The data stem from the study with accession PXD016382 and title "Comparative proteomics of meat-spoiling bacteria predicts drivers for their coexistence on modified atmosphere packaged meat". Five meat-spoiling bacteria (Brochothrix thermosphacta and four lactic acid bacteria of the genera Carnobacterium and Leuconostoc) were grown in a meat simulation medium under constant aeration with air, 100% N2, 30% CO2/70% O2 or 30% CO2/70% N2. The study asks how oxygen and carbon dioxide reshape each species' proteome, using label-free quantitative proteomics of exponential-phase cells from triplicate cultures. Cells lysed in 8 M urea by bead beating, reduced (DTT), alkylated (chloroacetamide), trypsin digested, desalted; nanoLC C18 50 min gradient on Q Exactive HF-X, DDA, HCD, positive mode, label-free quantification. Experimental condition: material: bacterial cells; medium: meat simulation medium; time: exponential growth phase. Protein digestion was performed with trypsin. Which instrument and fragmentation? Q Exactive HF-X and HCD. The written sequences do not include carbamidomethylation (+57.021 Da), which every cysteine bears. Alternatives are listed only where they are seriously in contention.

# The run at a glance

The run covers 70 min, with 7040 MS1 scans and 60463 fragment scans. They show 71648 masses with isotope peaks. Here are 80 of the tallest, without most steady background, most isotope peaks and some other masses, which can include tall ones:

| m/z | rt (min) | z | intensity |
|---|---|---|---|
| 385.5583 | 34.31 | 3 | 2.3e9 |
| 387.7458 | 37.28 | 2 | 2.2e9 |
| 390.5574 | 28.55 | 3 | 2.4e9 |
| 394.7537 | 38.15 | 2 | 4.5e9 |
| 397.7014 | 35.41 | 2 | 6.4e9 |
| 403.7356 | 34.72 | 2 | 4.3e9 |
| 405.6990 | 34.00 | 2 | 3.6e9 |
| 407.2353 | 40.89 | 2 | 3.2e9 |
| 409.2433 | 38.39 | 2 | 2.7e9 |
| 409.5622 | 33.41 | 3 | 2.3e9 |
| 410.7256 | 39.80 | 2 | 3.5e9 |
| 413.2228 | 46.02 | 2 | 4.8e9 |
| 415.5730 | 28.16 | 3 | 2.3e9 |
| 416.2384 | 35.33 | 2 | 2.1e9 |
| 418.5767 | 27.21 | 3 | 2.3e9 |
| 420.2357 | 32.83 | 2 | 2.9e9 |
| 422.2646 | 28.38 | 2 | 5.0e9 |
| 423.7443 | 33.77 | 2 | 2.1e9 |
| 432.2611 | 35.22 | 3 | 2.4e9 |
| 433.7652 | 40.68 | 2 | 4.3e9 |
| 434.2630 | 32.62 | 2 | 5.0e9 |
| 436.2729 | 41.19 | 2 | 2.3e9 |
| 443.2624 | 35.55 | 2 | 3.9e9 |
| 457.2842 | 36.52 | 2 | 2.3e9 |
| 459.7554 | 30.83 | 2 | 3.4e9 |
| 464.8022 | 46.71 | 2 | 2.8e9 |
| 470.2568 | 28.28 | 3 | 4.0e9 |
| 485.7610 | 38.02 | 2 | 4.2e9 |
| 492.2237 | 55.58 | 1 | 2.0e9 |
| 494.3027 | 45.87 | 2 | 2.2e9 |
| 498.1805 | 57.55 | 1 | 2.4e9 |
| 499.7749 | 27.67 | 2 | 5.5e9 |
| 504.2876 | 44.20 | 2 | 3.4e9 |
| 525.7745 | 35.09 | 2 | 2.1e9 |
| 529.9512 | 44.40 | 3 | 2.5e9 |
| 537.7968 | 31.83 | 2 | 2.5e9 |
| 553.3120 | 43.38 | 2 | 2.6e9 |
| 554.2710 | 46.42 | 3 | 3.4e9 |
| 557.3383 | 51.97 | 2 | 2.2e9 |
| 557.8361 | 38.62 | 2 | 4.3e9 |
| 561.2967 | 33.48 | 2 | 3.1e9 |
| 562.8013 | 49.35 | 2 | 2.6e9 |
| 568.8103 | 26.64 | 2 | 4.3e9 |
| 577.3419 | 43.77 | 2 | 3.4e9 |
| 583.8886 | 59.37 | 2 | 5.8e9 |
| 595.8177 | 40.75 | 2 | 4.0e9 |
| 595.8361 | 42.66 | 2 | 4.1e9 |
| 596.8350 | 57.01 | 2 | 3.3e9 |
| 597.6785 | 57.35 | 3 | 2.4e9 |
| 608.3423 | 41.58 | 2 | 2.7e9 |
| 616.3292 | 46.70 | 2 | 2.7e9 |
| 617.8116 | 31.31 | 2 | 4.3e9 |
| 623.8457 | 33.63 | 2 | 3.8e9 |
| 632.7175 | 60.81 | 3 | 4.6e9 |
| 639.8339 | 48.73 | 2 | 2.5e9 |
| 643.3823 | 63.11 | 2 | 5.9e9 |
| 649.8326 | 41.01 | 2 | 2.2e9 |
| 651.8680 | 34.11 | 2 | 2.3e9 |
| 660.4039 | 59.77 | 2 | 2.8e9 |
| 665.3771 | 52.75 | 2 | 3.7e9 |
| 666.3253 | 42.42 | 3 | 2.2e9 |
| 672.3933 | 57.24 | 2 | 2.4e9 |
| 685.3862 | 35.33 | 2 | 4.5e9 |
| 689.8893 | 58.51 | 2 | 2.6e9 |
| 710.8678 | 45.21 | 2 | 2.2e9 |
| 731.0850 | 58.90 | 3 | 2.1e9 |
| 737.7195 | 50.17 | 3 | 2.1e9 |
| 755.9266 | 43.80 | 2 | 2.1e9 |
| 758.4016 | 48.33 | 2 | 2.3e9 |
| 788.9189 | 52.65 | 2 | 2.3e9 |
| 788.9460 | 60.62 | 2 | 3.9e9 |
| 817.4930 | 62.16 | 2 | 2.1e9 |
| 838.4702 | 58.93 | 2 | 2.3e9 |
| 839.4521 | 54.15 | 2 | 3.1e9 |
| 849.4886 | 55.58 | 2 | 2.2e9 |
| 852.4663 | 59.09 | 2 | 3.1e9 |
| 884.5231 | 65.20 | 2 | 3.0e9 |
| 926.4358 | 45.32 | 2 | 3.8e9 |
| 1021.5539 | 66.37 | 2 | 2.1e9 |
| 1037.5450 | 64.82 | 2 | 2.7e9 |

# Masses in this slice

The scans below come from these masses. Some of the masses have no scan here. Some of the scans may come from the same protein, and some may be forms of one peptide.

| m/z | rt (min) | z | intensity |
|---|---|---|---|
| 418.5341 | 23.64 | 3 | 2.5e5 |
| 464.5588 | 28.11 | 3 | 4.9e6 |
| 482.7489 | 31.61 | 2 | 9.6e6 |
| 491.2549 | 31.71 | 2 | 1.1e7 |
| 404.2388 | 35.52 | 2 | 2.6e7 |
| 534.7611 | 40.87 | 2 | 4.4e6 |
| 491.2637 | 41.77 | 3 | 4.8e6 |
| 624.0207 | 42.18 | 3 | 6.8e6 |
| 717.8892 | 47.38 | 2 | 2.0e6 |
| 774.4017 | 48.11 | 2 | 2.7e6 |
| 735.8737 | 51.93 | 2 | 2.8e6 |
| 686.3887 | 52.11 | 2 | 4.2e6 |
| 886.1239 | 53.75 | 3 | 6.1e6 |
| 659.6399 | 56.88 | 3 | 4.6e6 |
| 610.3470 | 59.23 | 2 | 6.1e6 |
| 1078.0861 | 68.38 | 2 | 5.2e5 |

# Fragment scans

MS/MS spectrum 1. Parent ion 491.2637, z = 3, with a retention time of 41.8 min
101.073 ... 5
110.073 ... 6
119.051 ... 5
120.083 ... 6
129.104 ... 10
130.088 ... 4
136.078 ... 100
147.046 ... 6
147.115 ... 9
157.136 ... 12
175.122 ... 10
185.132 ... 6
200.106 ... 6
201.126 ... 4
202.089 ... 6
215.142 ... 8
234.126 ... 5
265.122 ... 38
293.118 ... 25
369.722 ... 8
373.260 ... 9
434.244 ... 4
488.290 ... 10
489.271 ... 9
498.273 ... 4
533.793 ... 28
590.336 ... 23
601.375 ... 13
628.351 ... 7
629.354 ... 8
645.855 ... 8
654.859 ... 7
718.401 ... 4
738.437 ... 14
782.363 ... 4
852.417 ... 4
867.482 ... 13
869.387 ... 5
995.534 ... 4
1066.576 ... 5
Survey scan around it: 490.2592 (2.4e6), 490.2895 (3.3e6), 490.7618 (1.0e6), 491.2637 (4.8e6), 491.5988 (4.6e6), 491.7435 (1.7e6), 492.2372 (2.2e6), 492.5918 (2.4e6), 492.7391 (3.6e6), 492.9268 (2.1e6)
Peak assignments: 175.122 -> y1+ +R; 373.260 -> y3+ +VV; 488.290 -> y4+ +D; 601.375 -> y5+ +L; 738.437 -> y6+ +H; 369.722 -> y6++; 867.482 -> y7+ +E; 434.244 -> y7++; 995.534 -> y8+ +Q; 498.273 -> y8++; 1066.576 -> y9+ +A; 533.793 -> y9++; 590.336 -> y10++ +I; 654.859 -> y11++ +E; 293.118 -> b2+ +YE; 489.271 -> y8-H2O++; 645.855 -> y11-H2O++; 265.122 -> a2+; 157.136 -> IA-CO internal; 185.132 -> IA internal; 200.106 -> AQ internal; 101.073 -> imm(Q); 110.073 -> imm(H); 136.078 -> imm(Y)
Assignment: YEIAQEHLDVVR
Probability correct: 99%
Source protein: LLM class flavin-dependent oxidoreductase (CNY62_04940, A0A1D2KG42)

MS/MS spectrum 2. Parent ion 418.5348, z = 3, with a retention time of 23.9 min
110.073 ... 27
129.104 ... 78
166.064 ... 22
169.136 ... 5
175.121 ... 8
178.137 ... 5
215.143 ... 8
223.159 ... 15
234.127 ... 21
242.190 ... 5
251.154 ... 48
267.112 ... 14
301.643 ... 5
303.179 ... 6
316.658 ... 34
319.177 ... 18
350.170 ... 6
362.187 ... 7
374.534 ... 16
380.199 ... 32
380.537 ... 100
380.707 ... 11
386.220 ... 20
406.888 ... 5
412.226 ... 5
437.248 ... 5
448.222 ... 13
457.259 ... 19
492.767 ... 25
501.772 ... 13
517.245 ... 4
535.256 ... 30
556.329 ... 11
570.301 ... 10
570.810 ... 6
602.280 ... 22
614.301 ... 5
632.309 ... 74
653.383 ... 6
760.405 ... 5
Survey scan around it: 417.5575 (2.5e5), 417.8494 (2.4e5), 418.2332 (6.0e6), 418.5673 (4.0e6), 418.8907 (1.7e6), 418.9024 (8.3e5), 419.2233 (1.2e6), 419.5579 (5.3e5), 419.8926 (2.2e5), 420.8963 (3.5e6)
Peak assignments: none
Assignment: no peptide assigned

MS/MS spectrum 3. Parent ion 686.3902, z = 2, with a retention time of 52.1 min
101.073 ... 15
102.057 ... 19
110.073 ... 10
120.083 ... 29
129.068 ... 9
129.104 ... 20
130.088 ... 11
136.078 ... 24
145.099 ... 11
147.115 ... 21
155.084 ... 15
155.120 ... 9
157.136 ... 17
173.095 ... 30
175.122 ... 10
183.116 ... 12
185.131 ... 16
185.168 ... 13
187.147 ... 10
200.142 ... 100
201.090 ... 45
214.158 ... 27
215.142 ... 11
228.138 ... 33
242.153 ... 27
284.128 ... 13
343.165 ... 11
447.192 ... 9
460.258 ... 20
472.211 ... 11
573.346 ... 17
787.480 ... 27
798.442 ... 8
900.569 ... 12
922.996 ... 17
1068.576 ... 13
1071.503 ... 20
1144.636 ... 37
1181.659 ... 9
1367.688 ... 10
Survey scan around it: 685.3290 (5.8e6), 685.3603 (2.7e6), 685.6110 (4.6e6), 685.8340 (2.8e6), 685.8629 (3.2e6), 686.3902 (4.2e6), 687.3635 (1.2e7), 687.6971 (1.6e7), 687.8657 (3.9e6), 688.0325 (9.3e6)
Peak assignments: 147.115 -> y1+ +K; 460.258 -> y4+ +NQA; 573.346 -> y5+ +L; 787.480 -> y7+ +TL; 900.569 -> y8+ +L; 1144.636 -> y10+ +DE; 228.138 -> b2+ +NI; 343.165 -> b3+ +D; 472.211 -> b4+ +E; 129.104 -> y1-H2O+; 130.088 -> y1-NH3+; 200.142 -> a2+; 101.073 -> imm(Q); 102.057 -> imm(E)
Assignment: NIDELTLLNQAK
Probability correct: 99%
Source protein: Magnesium-transporting ATPase (CNY62_00065, A0A1D2LL14)

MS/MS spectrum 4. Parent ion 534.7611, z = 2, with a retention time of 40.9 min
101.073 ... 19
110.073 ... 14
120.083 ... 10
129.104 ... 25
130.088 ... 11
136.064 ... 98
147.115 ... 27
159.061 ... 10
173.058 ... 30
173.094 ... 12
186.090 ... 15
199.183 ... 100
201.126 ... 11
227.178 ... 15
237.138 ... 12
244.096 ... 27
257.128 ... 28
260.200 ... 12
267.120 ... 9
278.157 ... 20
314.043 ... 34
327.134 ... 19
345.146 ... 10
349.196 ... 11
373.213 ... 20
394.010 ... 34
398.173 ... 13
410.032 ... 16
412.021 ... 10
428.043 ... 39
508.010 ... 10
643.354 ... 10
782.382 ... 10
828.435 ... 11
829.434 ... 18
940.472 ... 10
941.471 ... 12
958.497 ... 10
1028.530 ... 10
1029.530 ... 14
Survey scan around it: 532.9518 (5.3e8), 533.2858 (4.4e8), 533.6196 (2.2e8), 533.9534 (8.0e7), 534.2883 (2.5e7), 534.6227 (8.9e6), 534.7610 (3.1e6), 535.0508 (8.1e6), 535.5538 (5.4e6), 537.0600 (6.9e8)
Peak assignments: 147.115 -> y1+ +K; 373.213 -> y3+ +PE; 782.382 -> y6+ +FFD; 130.088 -> y1-NH3+; 120.083 -> imm(F)
Assignment: TGQFFDPEK
Probability correct: 90%
Source protein: LLM class flavin-dependent oxidoreductase (CNY62_04940, A0A1D2KG42)

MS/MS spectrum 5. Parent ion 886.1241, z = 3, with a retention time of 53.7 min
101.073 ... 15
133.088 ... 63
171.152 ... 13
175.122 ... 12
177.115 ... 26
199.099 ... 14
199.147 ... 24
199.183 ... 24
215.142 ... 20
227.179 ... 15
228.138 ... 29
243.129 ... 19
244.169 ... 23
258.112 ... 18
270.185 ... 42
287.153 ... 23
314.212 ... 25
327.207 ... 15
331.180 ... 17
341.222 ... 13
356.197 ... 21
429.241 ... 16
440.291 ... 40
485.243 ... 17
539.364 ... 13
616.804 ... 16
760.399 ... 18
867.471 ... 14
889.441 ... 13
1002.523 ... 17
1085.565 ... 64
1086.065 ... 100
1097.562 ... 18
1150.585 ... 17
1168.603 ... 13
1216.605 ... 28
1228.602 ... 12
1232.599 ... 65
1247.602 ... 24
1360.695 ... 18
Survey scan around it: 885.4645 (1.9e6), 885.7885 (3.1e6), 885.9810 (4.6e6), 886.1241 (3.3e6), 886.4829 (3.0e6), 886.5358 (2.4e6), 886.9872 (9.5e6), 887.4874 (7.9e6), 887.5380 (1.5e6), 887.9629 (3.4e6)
Peak assignments: 175.122 -> y1+ +R; 760.399 -> y6+; 889.441 -> y7+ +E; 1002.523 -> y8+ +L; 1085.565 -> y19++; 228.138 -> b2+ +LN; 356.197 -> b3+ +Q; 485.243 -> b4+ +E; 101.073 -> imm(Q); 1086.065 -> y19++ isotope
Assignment: LNQEPLDNADVSKEVLEIDEVER selected as M+2
Probability correct: 80%
Not ruled out: LNQEPLDN(deam)ADVSKEVLEIDEVER selected as M+1, probability 5%
Source protein: Uncharacterized protein (CNY62_01320, A0A1D2LTS1)

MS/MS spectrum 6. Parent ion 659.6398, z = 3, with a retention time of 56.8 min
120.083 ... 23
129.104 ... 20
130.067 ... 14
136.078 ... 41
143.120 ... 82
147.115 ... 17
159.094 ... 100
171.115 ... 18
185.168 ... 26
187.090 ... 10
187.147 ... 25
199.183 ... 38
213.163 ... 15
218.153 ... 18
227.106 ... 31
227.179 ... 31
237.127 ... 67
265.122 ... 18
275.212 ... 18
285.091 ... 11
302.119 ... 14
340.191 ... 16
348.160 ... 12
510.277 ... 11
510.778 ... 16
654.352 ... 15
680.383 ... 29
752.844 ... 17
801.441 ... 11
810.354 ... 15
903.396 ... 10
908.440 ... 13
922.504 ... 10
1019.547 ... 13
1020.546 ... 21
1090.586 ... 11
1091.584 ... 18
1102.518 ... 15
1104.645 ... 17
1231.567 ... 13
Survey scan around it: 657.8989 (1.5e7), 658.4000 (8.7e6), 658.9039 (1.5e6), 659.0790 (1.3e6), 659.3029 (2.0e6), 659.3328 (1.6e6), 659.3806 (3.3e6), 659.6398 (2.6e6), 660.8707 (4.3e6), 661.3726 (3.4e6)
Peak assignments: 147.115 -> y1+ +K; 275.212 -> y2+ +K; 654.352 -> y5+ +TYD; 1102.518 -> y9+; 1231.567 -> y10+ +E; 752.844 -> y12++ +SW; 810.354 -> y13++ +D; 903.396 -> y14++ +W; 171.115 -> b2+ +GL; 129.104 -> y1-H2O+; 143.120 -> a2+; 237.127 -> TY-CO internal; 265.122 -> TY internal; 302.119 -> WD internal; 120.083 -> imm(F); 136.078 -> imm(Y); 159.094 -> imm(W)
Assignment: GLWDSWEDDAFTYDKK selected as M+1
Probability correct: 99%
Source protein: LLM class flavin-dependent oxidoreductase (CNY62_04940, A0A1D2KG42)

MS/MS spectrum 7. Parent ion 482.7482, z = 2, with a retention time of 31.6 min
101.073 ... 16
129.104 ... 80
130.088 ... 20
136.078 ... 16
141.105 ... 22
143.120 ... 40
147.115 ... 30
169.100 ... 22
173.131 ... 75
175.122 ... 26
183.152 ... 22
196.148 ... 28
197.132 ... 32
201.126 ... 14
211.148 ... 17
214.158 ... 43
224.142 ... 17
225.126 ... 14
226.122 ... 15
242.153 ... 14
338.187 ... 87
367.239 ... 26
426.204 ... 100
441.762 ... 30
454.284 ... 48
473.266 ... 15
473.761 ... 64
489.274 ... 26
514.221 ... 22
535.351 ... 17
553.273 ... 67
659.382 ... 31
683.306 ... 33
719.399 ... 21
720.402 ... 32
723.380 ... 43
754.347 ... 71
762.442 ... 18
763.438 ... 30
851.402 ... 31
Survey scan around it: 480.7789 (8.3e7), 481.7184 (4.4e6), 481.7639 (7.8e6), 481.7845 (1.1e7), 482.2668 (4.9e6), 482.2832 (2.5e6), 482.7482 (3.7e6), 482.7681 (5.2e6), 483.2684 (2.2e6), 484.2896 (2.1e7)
Peak assignments: 175.122 -> y1+ +R; 338.187 -> y2+ +Y; 683.306 -> y5+ +ETD; 754.347 -> y6+ +A; 851.402 -> y7+ +P; 426.204 -> y7++; 211.148 -> b2+ +LP; 183.152 -> a2+; 514.221 -> PAETD internal; 136.078 -> imm(Y)
Assignment: LPAETDYR
Probability correct: 98%
Source protein: Magnesium-transporting ATPase (CNY62_00065, A0A1D2LL14)

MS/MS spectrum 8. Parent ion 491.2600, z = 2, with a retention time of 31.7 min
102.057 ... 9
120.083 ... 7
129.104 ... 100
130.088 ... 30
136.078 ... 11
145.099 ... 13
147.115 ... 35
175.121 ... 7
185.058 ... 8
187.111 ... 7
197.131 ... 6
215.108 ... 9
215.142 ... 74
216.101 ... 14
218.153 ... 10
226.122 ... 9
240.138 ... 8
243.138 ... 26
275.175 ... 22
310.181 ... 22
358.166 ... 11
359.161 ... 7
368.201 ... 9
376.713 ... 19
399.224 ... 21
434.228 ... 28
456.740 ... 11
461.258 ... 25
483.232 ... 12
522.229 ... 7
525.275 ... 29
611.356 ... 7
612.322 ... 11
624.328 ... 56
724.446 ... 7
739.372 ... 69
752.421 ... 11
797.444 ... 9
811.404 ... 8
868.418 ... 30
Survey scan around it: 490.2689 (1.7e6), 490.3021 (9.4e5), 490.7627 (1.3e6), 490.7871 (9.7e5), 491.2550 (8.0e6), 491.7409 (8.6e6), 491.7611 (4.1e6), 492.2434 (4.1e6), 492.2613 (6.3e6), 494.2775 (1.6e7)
Peak assignments: 147.115 -> y1+ +K; 310.181 -> y2+ +Y; 525.275 -> y4+ +SQ; 739.372 -> y6+ +DV; 868.418 -> y7+ +E; 243.138 -> b2+ +LE; 358.166 -> b3+ +D; 129.104 -> y1-H2O+; 130.088 -> y1-NH3+; 215.142 -> a2+; 187.111 -> VS internal; 215.108 -> DV internal; 216.101 -> SQ internal; 102.057 -> imm(E); 136.078 -> imm(Y)
Assignment: LEDVSQYK
Probability correct: 90%
Source protein: Uncharacterized protein (CNY62_01320, A0A1D2LTS1)

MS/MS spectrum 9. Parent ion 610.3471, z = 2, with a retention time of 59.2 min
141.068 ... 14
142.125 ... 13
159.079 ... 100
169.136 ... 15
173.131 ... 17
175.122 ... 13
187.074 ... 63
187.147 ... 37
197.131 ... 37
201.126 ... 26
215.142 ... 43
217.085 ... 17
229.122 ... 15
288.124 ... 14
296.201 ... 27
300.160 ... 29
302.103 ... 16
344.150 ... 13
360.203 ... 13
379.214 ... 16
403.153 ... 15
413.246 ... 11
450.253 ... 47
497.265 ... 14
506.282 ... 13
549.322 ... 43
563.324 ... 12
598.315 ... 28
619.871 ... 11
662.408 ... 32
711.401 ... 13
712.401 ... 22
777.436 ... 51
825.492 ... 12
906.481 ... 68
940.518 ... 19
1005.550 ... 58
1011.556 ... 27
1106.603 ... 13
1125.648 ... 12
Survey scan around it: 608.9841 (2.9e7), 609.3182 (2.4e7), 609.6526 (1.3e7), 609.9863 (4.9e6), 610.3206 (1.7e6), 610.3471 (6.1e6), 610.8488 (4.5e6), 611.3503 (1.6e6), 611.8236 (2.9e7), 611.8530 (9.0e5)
Peak assignments: 175.122 -> y1+ +R; 379.214 -> y3+ +FG; 450.253 -> y4+ +A; 549.322 -> y5+ +V; 662.408 -> y6+ +L; 777.436 -> y7+ +D; 906.481 -> y8+ +E; 1005.550 -> y9+ +V; 1106.603 -> y10+ +T; 215.142 -> b2+ +LT; 197.131 -> b2-H2O+; 296.201 -> b3-H2O+; 187.147 -> a2+; 173.131 -> TV-CO internal; 201.126 -> TV internal; 229.122 -> VE internal; 344.150 -> VED internal
Assignment: LTVEDLVAFGR
Probability correct: 99%
Source protein: Petrobactin iron-siderophore ABC transporter (ATP-binding protein) (pbtP, A0A2X0S956)
Probably co-isolated: DADTGELLADLITHGQR, charge 3, m/z 608.98; its peaks: 187.074 -> b2+; 302.103 -> b3+; 360.203 -> y3+; 403.153 -> b4+; 497.265 -> y4+; 598.315 -> y5+; 711.401 -> y6+

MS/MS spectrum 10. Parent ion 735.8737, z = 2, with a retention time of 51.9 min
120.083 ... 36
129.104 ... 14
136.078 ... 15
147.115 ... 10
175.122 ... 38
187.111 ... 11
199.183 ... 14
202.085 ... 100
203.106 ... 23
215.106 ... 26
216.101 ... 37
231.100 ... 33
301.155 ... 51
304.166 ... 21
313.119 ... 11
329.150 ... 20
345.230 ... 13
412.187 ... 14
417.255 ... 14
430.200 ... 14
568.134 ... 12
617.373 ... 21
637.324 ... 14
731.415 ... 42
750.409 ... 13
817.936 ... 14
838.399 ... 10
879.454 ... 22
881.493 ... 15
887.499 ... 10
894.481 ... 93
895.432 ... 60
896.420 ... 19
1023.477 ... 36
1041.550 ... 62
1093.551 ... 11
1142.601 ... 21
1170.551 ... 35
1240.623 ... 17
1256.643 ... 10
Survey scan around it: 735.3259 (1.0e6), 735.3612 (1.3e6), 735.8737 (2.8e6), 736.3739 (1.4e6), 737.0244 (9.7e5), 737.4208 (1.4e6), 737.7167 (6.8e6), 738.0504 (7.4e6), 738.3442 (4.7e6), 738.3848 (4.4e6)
Peak assignments: 175.122 -> y1+ +R; 304.166 -> y2+ +E; 417.255 -> y3+ +I; 617.373 -> y5+ +SL; 731.415 -> y6+ +N; 894.481 -> y7+ +Y; 1041.550 -> y8+ +F; 1142.601 -> y9+ +T; 1256.643 -> y10+ +N; 215.106 -> b2+ +VD; 329.150 -> b3+ +N; 430.200 -> b4+ +T; 412.187 -> b4-H2O+; 187.111 -> a2+; 301.155 -> a3+; 202.085 -> NS internal; 216.101 -> NT internal; 120.083 -> imm(F); 136.078 -> imm(Y)
Assignment: VDNTFYNSLIER
Probability correct: 99%
Source protein: Uncharacterized protein (CNY62_01320, A0A1D2LTS1)

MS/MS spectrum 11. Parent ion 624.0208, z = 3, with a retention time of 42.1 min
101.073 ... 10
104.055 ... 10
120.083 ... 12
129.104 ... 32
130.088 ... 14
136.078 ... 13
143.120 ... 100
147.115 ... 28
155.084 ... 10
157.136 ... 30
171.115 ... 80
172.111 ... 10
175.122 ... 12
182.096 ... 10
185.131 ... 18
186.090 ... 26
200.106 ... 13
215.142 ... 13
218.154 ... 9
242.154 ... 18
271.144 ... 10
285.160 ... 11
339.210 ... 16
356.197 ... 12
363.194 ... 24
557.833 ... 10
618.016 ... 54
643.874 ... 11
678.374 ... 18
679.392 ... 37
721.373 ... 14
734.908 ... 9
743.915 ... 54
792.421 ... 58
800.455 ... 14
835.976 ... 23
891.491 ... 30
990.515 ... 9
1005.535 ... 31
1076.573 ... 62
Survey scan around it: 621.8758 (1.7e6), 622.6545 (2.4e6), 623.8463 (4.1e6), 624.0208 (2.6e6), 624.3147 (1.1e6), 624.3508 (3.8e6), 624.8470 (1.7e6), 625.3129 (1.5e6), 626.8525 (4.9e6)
Peak assignments: 147.115 -> y1+ +K; 218.154 -> y2+ +A; 557.833 -> y10++; 643.874 -> y12++ +AT; 679.392 -> y13++ +A; 743.915 -> y14++ +E; 800.455 -> y15++ +I; 835.976 -> y16++ +A; 200.106 -> b2+ +QA; 271.144 -> b3+ +A; 129.104 -> y1-H2O+; 130.088 -> y1-NH3+; 734.908 -> y14-H2O++; 182.096 -> b2-H2O+; 101.073 -> a1+; 172.111 -> a2+; 618.016 -> precursor-H2O+++; 120.083 -> imm(F)
Assignment: QAAIEAATPRPQFIGTAK
Probability correct: 90%
Source protein: LLM class flavin-dependent oxidoreductase (CNY62_04940, A0A1D2KG42)
Probably co-isolated: AVANVNTTISEK, charge 2, m/z 623.84; its peaks: 171.115 -> b2+; 242.154 -> b3+; 356.197 -> b4+; 363.194 -> y3+; 678.374 -> y6+; 792.421 -> y7+; 891.491 -> y8+; 1005.535 -> y9+; 1076.573 -> y10+

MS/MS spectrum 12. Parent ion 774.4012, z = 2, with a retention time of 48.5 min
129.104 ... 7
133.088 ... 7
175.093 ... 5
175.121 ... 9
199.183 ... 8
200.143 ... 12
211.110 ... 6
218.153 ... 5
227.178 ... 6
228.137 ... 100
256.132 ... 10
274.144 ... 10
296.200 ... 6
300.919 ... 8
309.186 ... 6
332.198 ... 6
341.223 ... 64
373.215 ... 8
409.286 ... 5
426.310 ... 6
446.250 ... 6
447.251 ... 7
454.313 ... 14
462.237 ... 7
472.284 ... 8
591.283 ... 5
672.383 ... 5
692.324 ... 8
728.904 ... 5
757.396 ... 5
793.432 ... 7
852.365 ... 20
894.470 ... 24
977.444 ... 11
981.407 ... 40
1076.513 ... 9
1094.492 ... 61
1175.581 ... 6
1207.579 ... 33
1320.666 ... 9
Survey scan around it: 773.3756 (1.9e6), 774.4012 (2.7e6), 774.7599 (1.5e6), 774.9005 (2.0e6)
Peak assignments: 175.121 -> y1+ +R; 462.237 -> y4+ +TGE; 591.283 -> y5+ +E; 692.324 -> y6+ +T; 852.365 -> y7+ +C; 981.407 -> y8+ +E; 1094.492 -> y9+ +L; 1207.579 -> y10+ +I; 1320.666 -> y11+ +I; 228.137 -> b2+ +IN; 341.223 -> b3+ +I; 454.313 -> b4+ +I; 211.110 -> b2-NH3+; 200.143 -> a2+; 426.310 -> a4+; 199.183 -> II-CO internal; 227.178 -> II internal
Assignment: INIILECTETGER
Probability correct: 99%
Source protein: Large ribosomal subunit protein bL33 (rpmG, A0A1D2KJS6)

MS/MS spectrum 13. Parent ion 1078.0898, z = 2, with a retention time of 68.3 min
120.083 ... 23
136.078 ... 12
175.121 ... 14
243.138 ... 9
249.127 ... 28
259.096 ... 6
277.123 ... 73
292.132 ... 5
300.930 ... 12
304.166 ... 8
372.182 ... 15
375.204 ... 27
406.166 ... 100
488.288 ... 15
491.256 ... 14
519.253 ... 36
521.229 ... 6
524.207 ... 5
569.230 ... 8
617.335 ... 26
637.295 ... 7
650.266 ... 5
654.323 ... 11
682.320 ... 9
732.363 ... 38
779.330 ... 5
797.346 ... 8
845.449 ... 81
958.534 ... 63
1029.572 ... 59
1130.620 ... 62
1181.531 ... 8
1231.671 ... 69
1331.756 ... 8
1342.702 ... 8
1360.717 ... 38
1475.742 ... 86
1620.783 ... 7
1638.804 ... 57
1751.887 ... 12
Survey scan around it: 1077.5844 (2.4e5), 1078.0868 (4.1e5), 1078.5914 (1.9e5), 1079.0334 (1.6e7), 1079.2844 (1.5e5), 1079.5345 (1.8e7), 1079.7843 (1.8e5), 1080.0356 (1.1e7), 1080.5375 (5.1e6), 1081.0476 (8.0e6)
Peak assignments: none
Assignment: unassigned

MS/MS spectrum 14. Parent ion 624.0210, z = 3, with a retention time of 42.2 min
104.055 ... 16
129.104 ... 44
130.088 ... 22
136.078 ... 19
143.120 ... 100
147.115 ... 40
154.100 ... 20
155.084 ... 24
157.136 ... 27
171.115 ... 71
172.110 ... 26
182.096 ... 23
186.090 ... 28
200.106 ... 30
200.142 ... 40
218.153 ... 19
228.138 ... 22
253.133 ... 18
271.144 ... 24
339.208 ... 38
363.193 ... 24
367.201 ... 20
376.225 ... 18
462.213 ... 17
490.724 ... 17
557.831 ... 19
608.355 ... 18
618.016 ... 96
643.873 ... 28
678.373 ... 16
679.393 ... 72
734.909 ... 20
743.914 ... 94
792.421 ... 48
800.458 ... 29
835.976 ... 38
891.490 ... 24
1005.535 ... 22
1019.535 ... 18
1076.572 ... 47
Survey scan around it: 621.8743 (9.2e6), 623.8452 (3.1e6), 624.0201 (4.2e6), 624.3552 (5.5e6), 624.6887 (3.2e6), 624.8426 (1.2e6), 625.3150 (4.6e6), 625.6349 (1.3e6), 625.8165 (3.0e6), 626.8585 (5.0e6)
The same precursor as scan 11 and at about the same time. The peaks in common include that scan's y1+, y2+, y10++, y12++, y13++, y14++, y15++ and y16++.
Peak assignments: 147.115 -> y1+ +K; 218.153 -> y2+ +A; 376.225 -> y4+ +GT; 557.831 -> y10++; 608.355 -> y11++ +T; 643.873 -> y12++ +A; 679.393 -> y13++ +A; 743.914 -> y14++ +E; 800.458 -> y15++ +I; 835.976 -> y16++ +A; 200.106 -> b2+ +QA; 271.144 -> b3+ +A; 129.104 -> y1-H2O+; 130.088 -> y1-NH3+; 200.142 -> y2-H2O+; 734.909 -> y14-H2O++; 182.096 -> b2-H2O+; 253.133 -> b3-H2O+; 367.201 -> b4-NH3+; 172.110 -> a2+; 618.016 -> precursor-H2O+++
Assignment: QAAIEAATPRPQFIGTAK
Probability correct: 99%
Source protein: LLM class flavin-dependent oxidoreductase (CNY62_04940, A0A1D2KG42)
Probably co-isolated: AVANVNTTISEK, charge 2, m/z 623.84; its peaks: 171.115 -> b2+; 363.193 -> y3+; 678.373 -> y6+; 792.421 -> y7+; 891.490 -> y8+; 1005.535 -> y9+; 1076.572 -> y10+

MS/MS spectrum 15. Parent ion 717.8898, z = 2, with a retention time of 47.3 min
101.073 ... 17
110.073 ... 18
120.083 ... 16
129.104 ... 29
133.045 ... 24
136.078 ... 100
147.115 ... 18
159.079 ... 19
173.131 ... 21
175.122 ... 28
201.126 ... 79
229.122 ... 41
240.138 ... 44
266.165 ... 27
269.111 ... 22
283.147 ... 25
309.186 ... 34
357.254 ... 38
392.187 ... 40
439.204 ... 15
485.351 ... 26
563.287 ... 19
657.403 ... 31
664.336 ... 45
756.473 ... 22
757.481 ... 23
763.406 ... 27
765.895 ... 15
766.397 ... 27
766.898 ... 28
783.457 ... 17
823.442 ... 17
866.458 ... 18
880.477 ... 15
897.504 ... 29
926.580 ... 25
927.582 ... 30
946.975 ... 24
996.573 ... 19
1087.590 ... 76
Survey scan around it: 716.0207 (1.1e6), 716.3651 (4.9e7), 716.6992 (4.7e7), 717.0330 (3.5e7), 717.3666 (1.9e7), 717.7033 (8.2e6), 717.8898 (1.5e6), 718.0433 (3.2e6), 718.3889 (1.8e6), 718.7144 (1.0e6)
Peak assignments: 175.122 -> y1+ +R; 783.457 -> y7+; 897.504 -> y8+ +N; 996.573 -> y9+ +V; 439.204 -> b3+ +YFQ; 880.477 -> y8-NH3+; 283.147 -> a2+; 101.073 -> imm(Q); 120.083 -> imm(F); 136.078 -> imm(Y)
Assignment: YFQVNGPLNVQR
Probability correct: 90%
Source protein: LLM class flavin-dependent oxidoreductase (CNY62_04940, A0A1D2KG42)
Probably co-isolated: GTVCSLGDNDAMGLVGDKPLK, charge 3, m/z 716.36; its peaks: 147.115 -> y1+; 159.079 -> b2+; 357.254 -> y3+; 485.351 -> y4+; 657.403 -> y6+; 756.473 -> y7+; 926.580 -> y9+

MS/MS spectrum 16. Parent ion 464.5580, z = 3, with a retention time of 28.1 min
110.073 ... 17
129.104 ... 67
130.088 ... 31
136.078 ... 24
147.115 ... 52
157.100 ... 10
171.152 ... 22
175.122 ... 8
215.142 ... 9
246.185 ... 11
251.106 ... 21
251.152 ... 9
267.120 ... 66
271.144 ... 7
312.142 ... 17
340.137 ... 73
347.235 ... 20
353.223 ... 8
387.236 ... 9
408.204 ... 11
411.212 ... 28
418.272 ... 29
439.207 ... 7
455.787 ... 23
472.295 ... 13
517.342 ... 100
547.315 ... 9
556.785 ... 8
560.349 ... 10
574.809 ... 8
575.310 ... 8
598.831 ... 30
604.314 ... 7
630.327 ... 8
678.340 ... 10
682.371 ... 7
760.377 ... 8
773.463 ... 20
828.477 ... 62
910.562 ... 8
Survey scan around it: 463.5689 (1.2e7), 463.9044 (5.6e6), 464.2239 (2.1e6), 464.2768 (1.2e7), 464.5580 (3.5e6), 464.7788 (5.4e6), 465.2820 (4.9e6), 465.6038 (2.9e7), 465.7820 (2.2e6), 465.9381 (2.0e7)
Peak assignments: 147.115 -> y1+ +K; 347.235 -> y3+ +SI; 547.315 -> y5+ +AE; 556.785 -> y9++; 130.088 -> y1-NH3+; 411.212 -> y7-NH3++; 251.106 -> a2+; 110.073 -> imm(H); 136.078 -> imm(Y)
Assignment: DYHHYQAESIK selected as M+1
Probability correct: 60%
Source protein: Phospholipid kinase (CNY62_08105, A0A1D2LW55), if the peptide is right

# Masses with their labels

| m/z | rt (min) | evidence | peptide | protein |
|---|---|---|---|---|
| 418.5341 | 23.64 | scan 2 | unlabelled | - |
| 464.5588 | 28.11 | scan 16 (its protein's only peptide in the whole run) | DYHHYQAESIK selected as M+1 (uncertain) | Phospholipid kinase (A0A1D2LW55), if the peptide is right (rests on one peptide) |
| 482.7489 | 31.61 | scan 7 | LPAETDYR | Magnesium-transporting ATPase (A0A1D2LL14) |
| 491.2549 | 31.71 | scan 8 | LEDVSQYK | Uncharacterized protein (A0A1D2LTS1) |
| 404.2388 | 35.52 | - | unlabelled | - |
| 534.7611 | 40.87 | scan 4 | TGQFFDPEK | LLM class flavin-dependent oxidoreductase (A0A1D2KG42) |
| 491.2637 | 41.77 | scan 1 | YEIAQEHLDVVR | LLM class flavin-dependent oxidoreductase (A0A1D2KG42) |
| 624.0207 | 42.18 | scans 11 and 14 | QAAIEAATPRPQFIGTAK | LLM class flavin-dependent oxidoreductase (A0A1D2KG42) |
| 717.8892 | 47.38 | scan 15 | YFQVNGPLNVQR | LLM class flavin-dependent oxidoreductase (A0A1D2KG42) |
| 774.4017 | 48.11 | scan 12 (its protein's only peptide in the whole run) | INIILECTETGER | rpmG (rests on one peptide) |
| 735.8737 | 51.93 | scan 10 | VDNTFYNSLIER | Uncharacterized protein (A0A1D2LTS1) |
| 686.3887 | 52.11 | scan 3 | NIDELTLLNQAK | Magnesium-transporting ATPase (A0A1D2LL14) |
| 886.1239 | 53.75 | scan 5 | LNQEPLDNADVSKEVLEIDEVER selected as M+2 (uncertain) | Uncharacterized protein (A0A1D2LTS1) |
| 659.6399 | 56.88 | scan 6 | GLWDSWEDDAFTYDKK selected as M+1 | LLM class flavin-dependent oxidoreductase (A0A1D2KG42) |
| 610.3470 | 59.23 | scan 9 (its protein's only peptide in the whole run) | LTVEDLVAFGR | pbtP (rests on one peptide) |
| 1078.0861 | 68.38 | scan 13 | unlabelled | - |

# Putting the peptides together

- Scans 1, 4, 6, 11, 14 and 15: 5 peptides of LLM class flavin-dependent oxidoreductase (CNY62_04940, A0A1D2KG42). These scans cover residues 149-185, 195-206 and 351-368 of its 443 residues.
- Scans 3 and 7: 2 peptides of Magnesium-transporting ATPase (CNY62_00065, A0A1D2LL14). These scans cover residues 90-101 and 493-500 of its 777 residues.
- Scans 5, 8 and 10: 3 peptides of Uncharacterized protein (CNY62_01320, A0A1D2LTS1). These scans cover residues 168-175, 194-205 and 256-278 of its 286 residues.